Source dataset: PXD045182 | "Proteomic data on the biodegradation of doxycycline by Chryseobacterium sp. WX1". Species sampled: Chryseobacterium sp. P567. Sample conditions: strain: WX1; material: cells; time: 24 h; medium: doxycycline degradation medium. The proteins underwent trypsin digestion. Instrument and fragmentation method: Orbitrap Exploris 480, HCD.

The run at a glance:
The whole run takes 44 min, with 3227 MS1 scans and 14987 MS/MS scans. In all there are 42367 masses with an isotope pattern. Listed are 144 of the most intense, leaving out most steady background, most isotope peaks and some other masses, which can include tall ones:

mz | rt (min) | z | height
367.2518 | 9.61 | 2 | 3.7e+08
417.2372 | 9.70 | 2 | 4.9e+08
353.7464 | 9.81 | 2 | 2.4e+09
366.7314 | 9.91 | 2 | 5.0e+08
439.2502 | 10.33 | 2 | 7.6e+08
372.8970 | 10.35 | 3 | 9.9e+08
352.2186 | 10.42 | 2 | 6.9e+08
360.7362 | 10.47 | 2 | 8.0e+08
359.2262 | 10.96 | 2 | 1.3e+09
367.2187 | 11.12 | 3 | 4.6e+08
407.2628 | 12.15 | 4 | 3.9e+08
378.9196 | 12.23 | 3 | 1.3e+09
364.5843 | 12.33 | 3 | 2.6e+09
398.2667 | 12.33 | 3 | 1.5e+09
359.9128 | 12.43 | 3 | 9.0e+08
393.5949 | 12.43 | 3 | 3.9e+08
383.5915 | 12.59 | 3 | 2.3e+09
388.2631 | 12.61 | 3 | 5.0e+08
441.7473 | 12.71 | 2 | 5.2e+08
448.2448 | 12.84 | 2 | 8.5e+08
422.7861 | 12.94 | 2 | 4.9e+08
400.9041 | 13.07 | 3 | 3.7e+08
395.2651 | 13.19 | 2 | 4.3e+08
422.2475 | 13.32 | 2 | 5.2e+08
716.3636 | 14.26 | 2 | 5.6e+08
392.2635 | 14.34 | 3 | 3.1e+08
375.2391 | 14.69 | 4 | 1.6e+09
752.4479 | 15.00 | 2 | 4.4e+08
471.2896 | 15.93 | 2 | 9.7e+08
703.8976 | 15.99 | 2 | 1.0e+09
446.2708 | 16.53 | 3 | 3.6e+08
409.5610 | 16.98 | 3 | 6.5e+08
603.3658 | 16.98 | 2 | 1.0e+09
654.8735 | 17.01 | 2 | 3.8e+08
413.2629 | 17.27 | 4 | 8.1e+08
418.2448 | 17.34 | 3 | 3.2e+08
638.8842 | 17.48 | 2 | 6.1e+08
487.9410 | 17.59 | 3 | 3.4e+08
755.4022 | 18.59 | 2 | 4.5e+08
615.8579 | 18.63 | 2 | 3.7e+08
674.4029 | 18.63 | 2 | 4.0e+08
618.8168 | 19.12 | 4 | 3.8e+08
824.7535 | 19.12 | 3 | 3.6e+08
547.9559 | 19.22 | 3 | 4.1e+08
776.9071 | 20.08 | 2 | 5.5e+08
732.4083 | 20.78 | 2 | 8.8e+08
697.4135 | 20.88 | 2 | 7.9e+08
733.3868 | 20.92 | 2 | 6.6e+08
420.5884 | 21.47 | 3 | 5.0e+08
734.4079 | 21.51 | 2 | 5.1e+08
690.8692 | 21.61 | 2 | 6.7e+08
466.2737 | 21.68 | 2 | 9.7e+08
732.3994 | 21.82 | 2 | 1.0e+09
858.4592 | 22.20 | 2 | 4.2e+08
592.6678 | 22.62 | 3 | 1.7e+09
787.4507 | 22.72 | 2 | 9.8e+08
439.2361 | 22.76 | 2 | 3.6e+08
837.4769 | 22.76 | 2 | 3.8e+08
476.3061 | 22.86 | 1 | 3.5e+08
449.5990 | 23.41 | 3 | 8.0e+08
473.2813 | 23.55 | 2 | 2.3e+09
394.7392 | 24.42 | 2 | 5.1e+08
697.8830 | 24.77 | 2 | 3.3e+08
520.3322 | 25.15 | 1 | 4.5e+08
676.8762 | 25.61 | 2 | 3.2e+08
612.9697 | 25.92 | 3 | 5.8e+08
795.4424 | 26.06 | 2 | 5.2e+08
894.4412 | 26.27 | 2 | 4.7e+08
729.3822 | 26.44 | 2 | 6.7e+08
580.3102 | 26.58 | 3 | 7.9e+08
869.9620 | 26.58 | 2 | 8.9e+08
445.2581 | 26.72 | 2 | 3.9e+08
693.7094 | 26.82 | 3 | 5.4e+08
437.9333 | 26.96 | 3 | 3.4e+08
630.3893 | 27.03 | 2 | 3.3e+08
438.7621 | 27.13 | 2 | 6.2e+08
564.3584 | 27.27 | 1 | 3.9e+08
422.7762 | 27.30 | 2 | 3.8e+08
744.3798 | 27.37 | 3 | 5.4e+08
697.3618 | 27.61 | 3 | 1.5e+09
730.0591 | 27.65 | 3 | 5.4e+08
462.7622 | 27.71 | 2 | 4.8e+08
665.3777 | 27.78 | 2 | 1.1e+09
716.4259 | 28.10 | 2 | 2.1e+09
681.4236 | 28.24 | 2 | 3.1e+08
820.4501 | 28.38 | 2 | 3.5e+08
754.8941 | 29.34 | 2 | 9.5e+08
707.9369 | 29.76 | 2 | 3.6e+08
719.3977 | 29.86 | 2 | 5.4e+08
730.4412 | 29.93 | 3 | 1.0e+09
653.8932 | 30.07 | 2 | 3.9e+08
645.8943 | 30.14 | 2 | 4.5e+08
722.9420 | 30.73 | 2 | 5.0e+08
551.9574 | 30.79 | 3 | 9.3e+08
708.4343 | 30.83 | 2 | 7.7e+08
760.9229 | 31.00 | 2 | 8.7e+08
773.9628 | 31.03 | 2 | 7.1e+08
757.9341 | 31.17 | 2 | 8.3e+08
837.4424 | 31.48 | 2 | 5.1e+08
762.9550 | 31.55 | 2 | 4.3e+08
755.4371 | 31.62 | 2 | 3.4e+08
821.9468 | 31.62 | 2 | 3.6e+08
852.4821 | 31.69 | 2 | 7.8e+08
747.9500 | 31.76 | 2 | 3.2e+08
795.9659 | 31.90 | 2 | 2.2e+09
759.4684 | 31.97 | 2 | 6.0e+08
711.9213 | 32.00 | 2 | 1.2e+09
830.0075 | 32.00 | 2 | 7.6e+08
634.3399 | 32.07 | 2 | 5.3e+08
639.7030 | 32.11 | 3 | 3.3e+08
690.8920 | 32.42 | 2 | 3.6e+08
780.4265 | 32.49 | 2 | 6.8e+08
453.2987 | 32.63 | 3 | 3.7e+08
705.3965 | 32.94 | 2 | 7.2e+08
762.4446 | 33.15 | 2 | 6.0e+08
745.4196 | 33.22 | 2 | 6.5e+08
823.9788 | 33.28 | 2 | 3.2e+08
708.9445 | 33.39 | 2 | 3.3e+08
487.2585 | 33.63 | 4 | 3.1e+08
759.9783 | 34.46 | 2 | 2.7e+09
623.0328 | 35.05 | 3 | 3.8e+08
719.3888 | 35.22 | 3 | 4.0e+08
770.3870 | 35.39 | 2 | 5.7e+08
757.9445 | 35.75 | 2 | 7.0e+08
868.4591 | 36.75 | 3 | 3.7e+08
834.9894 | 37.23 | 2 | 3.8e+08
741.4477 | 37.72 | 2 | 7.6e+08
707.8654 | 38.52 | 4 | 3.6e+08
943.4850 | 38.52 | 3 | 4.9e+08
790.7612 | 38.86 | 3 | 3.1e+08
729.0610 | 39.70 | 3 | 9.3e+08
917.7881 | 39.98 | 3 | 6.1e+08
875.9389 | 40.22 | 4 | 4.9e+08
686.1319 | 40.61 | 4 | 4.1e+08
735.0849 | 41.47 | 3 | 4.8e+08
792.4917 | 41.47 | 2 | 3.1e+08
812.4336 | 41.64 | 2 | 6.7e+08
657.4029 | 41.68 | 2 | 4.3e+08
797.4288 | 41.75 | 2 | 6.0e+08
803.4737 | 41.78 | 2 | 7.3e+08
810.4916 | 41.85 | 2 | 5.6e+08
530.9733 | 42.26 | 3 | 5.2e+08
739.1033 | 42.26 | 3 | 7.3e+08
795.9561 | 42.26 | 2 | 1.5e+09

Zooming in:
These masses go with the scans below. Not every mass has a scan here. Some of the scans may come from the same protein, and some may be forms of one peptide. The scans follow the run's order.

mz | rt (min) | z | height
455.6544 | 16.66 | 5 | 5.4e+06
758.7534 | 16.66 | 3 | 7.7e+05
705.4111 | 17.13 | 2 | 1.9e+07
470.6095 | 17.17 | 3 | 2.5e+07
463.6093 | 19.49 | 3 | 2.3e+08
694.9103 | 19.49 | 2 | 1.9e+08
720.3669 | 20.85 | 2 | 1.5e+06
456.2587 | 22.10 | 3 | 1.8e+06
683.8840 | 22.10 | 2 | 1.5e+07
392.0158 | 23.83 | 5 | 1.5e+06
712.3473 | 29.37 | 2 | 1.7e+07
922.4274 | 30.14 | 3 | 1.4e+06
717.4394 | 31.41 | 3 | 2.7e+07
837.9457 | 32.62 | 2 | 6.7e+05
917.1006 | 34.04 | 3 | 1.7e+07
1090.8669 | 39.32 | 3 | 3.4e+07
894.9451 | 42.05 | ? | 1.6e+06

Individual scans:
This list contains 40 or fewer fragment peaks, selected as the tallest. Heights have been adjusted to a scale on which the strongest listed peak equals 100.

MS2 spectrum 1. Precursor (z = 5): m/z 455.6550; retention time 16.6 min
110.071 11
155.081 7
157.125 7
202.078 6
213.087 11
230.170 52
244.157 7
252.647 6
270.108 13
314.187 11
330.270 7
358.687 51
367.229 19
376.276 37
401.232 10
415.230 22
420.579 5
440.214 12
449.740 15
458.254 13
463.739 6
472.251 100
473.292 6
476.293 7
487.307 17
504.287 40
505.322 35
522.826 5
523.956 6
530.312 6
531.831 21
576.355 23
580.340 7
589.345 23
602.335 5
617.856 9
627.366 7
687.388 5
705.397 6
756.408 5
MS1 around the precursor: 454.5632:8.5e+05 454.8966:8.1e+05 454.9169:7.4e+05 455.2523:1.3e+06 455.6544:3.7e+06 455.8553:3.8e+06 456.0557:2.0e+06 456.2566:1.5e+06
Identified fragments:
b6^2	472.251
whole tag	230.170
b4^2	358.687
b2	504.287
y1	376.276
y2	505.322
y3	576.355
y6^2	589.345
b5^2	415.230
y5^2	531.831
b1	367.229
y2-H2O	487.307
internal PGD	270.108
internal PDLN	440.214
imm. H	110.071
internal PD	213.087
y7^2	617.856
internal PGDK[TMT6plex]	627.366
a2	476.293
y6-H2O^2	580.340
y2-H2O^2	244.157
internal PG	155.081
b2^2	252.647
internal DK[TMT6plex]	473.292
b6-NH3^2	463.739
b10^3	523.956
internal GDK[TMT6plex]	530.312
y4	705.397
internal DK[TMT6plex]E	602.335
internal PGDK[TMT6plex]E	756.408
y4-H2O	687.388
y5-H2O^2	522.826
Proposed peptide: [TMT6plex]-HHPDLNPGDK[TMT6plex]EAEK[TMT6plex] - 0.99

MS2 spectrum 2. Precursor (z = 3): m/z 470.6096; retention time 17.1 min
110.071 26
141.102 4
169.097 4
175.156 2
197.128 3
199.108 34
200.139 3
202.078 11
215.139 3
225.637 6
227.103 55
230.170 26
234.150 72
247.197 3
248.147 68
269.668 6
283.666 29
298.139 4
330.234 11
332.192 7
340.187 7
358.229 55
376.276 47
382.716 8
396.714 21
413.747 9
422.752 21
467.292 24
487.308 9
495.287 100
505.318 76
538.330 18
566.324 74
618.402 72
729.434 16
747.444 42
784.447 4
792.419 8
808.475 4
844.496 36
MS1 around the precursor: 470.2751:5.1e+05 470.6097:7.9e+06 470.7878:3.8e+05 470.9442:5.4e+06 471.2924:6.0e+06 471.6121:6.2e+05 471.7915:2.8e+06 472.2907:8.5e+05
Identified fragments:
b2	495.287
y2	505.318
b3	566.324
y3	618.402
b2^2	248.147
internal PE	227.103
b1	358.229
y1	376.276
y4	747.444
y5	844.496
internal PE-CO	199.108
b3^2	283.666
whole tag	230.170
imm. H	110.071
a2	467.292
b5^2	396.714
y5^2	422.752
a3	538.330
y4-H2O	729.434
a1	330.234
y5-H2O^2	413.747
y2-H2O	487.308
b5	792.419
b4^2	332.192
internal PEI	340.187
internal AP-CO	141.102
internal APE	298.139
internal AP	169.097
Proposed peptide: [TMT6plex]-QHAPEIEK[TMT6plex] - 0.99

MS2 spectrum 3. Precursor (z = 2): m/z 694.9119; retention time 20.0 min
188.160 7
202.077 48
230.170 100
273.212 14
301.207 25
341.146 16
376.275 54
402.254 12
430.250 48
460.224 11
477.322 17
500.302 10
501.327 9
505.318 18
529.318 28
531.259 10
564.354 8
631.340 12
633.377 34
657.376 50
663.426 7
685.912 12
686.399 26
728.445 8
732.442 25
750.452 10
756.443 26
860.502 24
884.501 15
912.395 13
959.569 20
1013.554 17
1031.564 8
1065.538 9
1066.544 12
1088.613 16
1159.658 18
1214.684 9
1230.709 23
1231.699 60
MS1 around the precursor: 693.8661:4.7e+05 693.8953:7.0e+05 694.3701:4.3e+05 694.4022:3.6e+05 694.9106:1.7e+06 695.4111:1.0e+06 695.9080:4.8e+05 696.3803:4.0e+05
Identified fragments:
whole tag	230.170
y1	376.275
b4	657.376
b2	430.250
y3	633.377
b3	529.318
b5	756.443
precursor-NH3^2	686.399
b1	301.207
y4	732.442
y5	860.502
y6	959.569
y2	505.318
b7	1013.554
y7	1088.613
b6	884.501
a1	273.212
a2	402.254
a3	501.327
a5	728.445
Proposed peptide: [TMT6plex]-AEVQVQEK[TMT6plex] - 0.98

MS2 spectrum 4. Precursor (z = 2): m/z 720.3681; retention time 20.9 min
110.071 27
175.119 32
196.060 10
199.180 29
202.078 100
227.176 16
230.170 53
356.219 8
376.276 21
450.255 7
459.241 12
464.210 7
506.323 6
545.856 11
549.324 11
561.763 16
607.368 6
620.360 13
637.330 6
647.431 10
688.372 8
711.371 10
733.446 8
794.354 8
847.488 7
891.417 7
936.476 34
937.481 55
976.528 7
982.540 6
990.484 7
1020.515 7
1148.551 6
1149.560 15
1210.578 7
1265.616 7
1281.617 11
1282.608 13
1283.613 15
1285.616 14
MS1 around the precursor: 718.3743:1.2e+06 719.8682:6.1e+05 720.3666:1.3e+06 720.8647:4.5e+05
Identified fragments:
whole tag	230.170
y1	175.119
b4	620.360
b3	549.324
precursor-H2O^2	711.371
b5	733.446
b10	1265.616
y4	464.210
y9	990.484
b2	450.255
y8	891.417
b6	847.488
b7	976.528
Proposed peptide: [TMT6plex]-GYVALNESSDR - 0.99

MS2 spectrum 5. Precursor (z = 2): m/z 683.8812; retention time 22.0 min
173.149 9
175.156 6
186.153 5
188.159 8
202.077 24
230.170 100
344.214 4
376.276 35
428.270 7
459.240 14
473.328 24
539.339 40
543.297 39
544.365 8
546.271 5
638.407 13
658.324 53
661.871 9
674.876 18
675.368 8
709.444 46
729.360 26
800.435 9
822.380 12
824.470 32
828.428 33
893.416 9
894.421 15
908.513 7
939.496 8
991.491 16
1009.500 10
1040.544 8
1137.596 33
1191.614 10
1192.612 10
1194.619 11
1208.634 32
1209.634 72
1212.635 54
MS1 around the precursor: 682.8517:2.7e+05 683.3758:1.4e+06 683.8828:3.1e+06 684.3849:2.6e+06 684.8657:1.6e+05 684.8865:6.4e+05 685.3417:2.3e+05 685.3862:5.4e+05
Identified fragments:
whole tag	230.170
b4	658.324
y4	709.444
y2	539.339
b3	543.297
y1	376.276
b6	828.428
y5	824.470
b5	729.360
precursor-H2O^2	674.876
b7	991.491
y3	638.407
a6	800.435
y6	939.496
precursor-NH3^2	675.368
y7	1040.544
b2	428.270
Proposed peptide: [TMT6plex]-PTDDAVYK[TMT6plex] - 0.99

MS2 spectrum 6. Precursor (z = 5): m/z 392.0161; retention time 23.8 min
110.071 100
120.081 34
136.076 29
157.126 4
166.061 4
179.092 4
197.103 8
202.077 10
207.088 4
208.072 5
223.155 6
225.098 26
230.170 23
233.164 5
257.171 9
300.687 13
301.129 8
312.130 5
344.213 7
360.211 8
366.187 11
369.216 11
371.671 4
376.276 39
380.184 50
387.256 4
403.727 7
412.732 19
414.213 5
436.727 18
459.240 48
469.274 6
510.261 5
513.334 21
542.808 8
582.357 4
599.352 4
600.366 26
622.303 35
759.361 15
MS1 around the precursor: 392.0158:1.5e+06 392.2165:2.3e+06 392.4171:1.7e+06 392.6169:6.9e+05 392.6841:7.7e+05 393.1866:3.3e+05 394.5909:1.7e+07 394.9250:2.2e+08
Identified fragments:
imm. H	110.071
b4^2	380.184
b2	459.240
y1	376.276
b3	622.303
imm. F	120.081
imm. Y	136.076
y3	600.366
internal SH	225.098
whole tag	230.170
y2	513.334
y5^2	412.732
b5^2	436.727
b4	759.361
y3^2	300.687
y4^2	369.216
y2^2	257.171
y4-H2O^2	360.211
y7^2	542.808
internal SH-CO	197.103
internal YH	301.129
b1	344.213
y5-H2O^2	403.727
y6^2	469.274
internal YHI	414.213
b6^2	510.261
internal SHS	312.130
b4-NH3^2	371.671
internal SH-H2O	207.088
y3-H2O	582.357
y8^2	599.352
Proposed peptide: [TMT6plex]-NDYHIFLSHSHK[TMT6plex] - 0.99

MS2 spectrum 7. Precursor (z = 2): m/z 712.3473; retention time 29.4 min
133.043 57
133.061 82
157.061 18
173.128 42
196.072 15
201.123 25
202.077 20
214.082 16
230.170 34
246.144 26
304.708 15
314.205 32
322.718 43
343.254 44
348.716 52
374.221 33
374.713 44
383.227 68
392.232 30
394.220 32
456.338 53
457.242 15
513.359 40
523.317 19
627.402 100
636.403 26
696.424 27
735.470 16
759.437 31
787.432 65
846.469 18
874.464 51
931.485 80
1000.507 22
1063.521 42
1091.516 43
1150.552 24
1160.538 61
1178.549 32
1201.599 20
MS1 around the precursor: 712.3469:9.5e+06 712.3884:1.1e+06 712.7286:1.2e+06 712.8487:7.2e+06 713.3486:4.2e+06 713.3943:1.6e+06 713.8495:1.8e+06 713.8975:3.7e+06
Identified fragments:
b4	627.402
y1	133.061
b7	931.485
b5	787.432
b9-H2O	1160.538
imm. C(cam)	133.043
b2	456.338
b6	874.464
b1	343.254
b8	1091.516
a8	1063.521
internal SL-CO	173.128
b3	513.359
whole tag	230.170
b9	1178.549
a5	759.437
y2	246.144
internal SL	201.123
a9	1150.552
a6	846.469
Proposed peptide: [TMT6plex]-LLGNC[Carbamidomethyl]SGC[Carbamidomethyl]SLN - 0.99

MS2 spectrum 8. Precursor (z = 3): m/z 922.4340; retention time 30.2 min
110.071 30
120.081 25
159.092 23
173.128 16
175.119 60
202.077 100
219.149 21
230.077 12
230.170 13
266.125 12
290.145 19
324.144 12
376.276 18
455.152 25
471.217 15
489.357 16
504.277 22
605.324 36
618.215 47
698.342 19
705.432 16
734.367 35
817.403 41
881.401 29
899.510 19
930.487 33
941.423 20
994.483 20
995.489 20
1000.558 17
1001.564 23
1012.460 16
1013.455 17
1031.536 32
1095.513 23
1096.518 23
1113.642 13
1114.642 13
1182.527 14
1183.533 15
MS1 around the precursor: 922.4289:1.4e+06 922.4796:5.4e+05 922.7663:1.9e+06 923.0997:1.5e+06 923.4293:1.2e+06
Identified fragments:
y1	175.119
y7-CH4SO	817.403
y5	605.324
y6	734.367
y8-CH4SO	930.487
y9-CH4SO	1031.536
imm. H	110.071
y7	881.401
imm. F	120.081
imm. W	159.092
y4	504.277
a2	219.149
b7	941.423
y8	994.483
y8 iso1	995.489
b5	698.342
y2	290.145
b8 iso1	1013.455
b8	1012.460
b7^2	471.217
b10-H2O iso1	1183.533
b10-H2O	1182.527
internal ND	230.077
internal WH	324.144
internal HQ	266.125
Proposed peptide: VFWHQQDATSLNDQTLM[Oxidation]ETTLDR - 0.99

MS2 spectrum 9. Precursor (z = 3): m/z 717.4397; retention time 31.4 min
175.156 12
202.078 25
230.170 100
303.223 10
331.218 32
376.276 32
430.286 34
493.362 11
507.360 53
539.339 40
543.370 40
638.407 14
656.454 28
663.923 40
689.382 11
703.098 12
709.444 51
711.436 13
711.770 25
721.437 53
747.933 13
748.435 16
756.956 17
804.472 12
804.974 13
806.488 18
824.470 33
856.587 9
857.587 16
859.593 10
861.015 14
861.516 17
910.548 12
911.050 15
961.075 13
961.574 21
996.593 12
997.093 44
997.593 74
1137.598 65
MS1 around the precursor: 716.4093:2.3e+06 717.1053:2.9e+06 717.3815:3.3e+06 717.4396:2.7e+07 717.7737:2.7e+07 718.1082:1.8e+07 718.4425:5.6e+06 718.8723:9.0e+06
Against scan 5, this peptide measures about 783.55 Da heavier. The peaks in common include that scan's y1, y2, y3, y4 and y5.
Identified fragments:
whole tag	230.170
y8	1137.598
b9^2	721.437
b5^2	507.360
y4	709.444
y2	539.339
b3	543.370
b8^2	663.923
b2	430.286
y5	824.470
b1	331.218
y1	376.276
b4	656.454
precursor-NH3^3	711.770
b11^2	806.488
y11^2 iso1	861.516
b10^2	756.956
b10-NH3^2	748.435
y12^2 iso1	911.050
y11^2	861.015
y3	638.407
y10^2 iso1	804.974
y9^2	747.933
precursor-H2O^3	711.436
y10^2	804.472
y12^2	910.548
a1	303.223
Proposed peptide: [TMT6plex]-TVIIK[TMT6plex]PTDDAVYK[TMT6plex] - 0.99

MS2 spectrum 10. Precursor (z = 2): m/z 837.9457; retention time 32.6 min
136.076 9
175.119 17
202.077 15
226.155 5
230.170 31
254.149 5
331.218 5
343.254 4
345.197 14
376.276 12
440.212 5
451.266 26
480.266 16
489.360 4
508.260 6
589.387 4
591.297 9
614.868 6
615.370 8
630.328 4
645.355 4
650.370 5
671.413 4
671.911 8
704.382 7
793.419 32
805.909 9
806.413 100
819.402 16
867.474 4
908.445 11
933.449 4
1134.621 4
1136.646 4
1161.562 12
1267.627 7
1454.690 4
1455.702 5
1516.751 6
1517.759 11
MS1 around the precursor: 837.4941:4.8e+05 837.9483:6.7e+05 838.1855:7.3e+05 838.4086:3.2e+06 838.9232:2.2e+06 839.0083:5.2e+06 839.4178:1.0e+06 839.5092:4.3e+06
Identified fragments:
whole tag	230.170
y1	376.276
imm. Y	136.076
b1	331.218
b3	645.355
y5	867.474
Proposed peptide: [TMT6plex]-TWQYFQSEK[TMT6plex] - 0.90

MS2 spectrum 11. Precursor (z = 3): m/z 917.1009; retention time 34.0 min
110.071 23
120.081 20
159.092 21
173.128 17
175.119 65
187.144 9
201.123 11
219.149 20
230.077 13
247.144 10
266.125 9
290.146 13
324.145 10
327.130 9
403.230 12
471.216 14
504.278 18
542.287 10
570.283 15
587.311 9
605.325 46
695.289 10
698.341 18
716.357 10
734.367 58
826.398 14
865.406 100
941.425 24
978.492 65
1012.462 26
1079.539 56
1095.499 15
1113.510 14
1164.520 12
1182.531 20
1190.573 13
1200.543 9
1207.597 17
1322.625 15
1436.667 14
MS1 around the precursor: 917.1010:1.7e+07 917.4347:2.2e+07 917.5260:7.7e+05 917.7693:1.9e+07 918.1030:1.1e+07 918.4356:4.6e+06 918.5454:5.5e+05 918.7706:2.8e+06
Compared with scan 8, the neutral mass is about 16.00 Da lighter. Recurring here: that scan's b7, b7^2, b8, y1, y2, y4, y5 and y6. Moved by the same mass: that scan's y7 to 865.406, y8 to 978.492.
Identified fragments:
y7	865.406
y8	978.492
y1	175.119
y6	734.367
y9	1079.539
y5	605.325
b8	1012.462
b7	941.425
imm. H	110.071
imm. W	159.092
b10-H2O	1182.531
a2	219.149
imm. F	120.081
y4	504.278
b5	698.341
y10	1207.597
internal SL-CO	173.128
y11	1322.625
b4	570.283
b9-H2O	1095.499
b7^2	471.216
b9	1113.510
b6	826.398
y12	1436.667
y2	290.146
y10-NH3	1190.573
internal ND	230.077
y3	403.230
internal SL	201.123
b2	247.144
y6-H2O	716.357
a4	542.287
internal WH	324.145
internal HQ	266.125
b10	1200.543
y5-H2O	587.311
Proposed peptide: VFWHQQDATSLNDQTLMETTLDR - 0.99

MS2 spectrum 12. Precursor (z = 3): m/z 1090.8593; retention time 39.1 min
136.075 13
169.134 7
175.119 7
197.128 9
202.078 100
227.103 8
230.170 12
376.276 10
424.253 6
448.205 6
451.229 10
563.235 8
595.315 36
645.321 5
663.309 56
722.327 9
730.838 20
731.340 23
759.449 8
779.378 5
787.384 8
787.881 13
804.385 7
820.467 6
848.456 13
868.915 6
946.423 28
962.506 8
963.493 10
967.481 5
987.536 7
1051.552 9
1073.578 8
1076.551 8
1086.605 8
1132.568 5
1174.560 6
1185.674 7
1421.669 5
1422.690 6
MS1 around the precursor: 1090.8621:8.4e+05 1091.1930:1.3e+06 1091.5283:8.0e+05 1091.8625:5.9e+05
Identified fragments:
y5	663.309
b4	595.315
y8	946.423
b14^2 iso1	731.340
b14^2	730.838
b7	848.456
imm. Y	136.075
b15^2 iso1	787.881
whole tag	230.170
y3	451.229
b14-NH3^2	722.327
b10	1076.551
b8	962.506
b15^2	787.384
y1	175.119
b16^2	868.915
b2	424.253
a7	820.467
y12	1421.669
Proposed peptide: [TMT6plex]-GHGNPGVNGGPN[Deamidated]GDLYITFNIPADPDFER - 0.75; alternatively [TMT6plex]-GHGNPGVN[Deamidated]GGPNGDLYITFNIPADPDFER - 0.10

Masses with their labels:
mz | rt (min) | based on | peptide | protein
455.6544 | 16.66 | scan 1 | [TMT6plex]-HHPDLNPGDK[TMT6plex]EAEK[TMT6plex] | J domain-containing protein (A0A411DJ72)
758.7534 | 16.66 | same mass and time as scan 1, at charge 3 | [TMT6plex]-HHPDLNPGDK[TMT6plex]EAEK[TMT6plex] | J domain-containing protein (A0A411DJ72)
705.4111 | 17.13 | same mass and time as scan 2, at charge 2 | [TMT6plex]-QHAPEIEK[TMT6plex] | NifU family protein (A0A0N1KRZ3)
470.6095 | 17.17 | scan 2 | [TMT6plex]-QHAPEIEK[TMT6plex] | NifU family protein (A0A0N1KRZ3)
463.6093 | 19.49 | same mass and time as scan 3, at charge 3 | [TMT6plex]-AEVQVQEK[TMT6plex] | Biopolymer transporter ExbD (A0A411DI18)
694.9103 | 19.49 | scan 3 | [TMT6plex]-AEVQVQEK[TMT6plex] | Biopolymer transporter ExbD (A0A411DI18)
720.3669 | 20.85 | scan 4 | [TMT6plex]-GYVALNESSDR | TIR domain-containing protein (A0A1N7KQP3)
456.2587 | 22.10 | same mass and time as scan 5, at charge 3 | [TMT6plex]-PTDDAVYK[TMT6plex] | Biopolymer transporter ExbD (A0A411DI18)
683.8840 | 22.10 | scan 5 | [TMT6plex]-PTDDAVYK[TMT6plex] | Biopolymer transporter ExbD (A0A411DI18)
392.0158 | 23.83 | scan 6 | [TMT6plex]-NDYHIFLSHSHK[TMT6plex] | TIR domain-containing protein (A0A1N7KQP3)
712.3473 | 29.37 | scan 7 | [TMT6plex]-LLGNC[Carbamidomethyl]SGC[Carbamidomethyl]SLN | NifU family protein (A0A0N1KRZ3)
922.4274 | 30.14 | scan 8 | VFWHQQDATSLNDQTLM[Oxidation]ETTLDR | Biopolymer transporter ExbD (A0A411DI18)
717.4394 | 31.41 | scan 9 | [TMT6plex]-TVIIK[TMT6plex]PTDDAVYK[TMT6plex] | Biopolymer transporter ExbD (A0A411DI18)
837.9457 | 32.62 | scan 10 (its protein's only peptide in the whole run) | [TMT6plex]-TWQYFQSEK[TMT6plex] | Uncharacterized protein (A0A411DRN7) (rests on one peptide)
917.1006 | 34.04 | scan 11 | VFWHQQDATSLNDQTLMETTLDR | Biopolymer transporter ExbD (A0A411DI18)
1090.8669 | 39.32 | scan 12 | [TMT6plex]-GHGNPGVNGGPN[Deamidated]GDLYITFNIPADPDFER (site uncertain) | J domain-containing protein (A0A411DJ72)
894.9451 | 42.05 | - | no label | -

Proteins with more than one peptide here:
- Scans 1 and 12: 2 peptides of J domain-containing protein (EU348_04165, A0A411DJ72, Chryseobacterium indologenes). These scans cover residues 32-45 and 186-214 of its 304 residues.
- Scans 2 and 7: 2 peptides of NifU family protein (AOB46_17675, A0A0N1KRZ3, Chryseobacterium indologenes). These scans cover residues 46-56 and 70-77 of its 82 residues.
- Scans 3, 5, 8, 9 and 11: 4 peptides of Biopolymer transporter ExbD (EU348_01925, A0A411DI18, Chryseobacterium indologenes). These scans cover residues 2-9, 89-111 and 132-144 of its 189 residues.
- Scans 4 and 6: 2 peptides of TIR domain-containing protein (SAMN05421785_101666, A0A1N7KQP3, Chryseobacterium gambrini). These scans cover residues 60-71 and 206-216 of its 267 residues.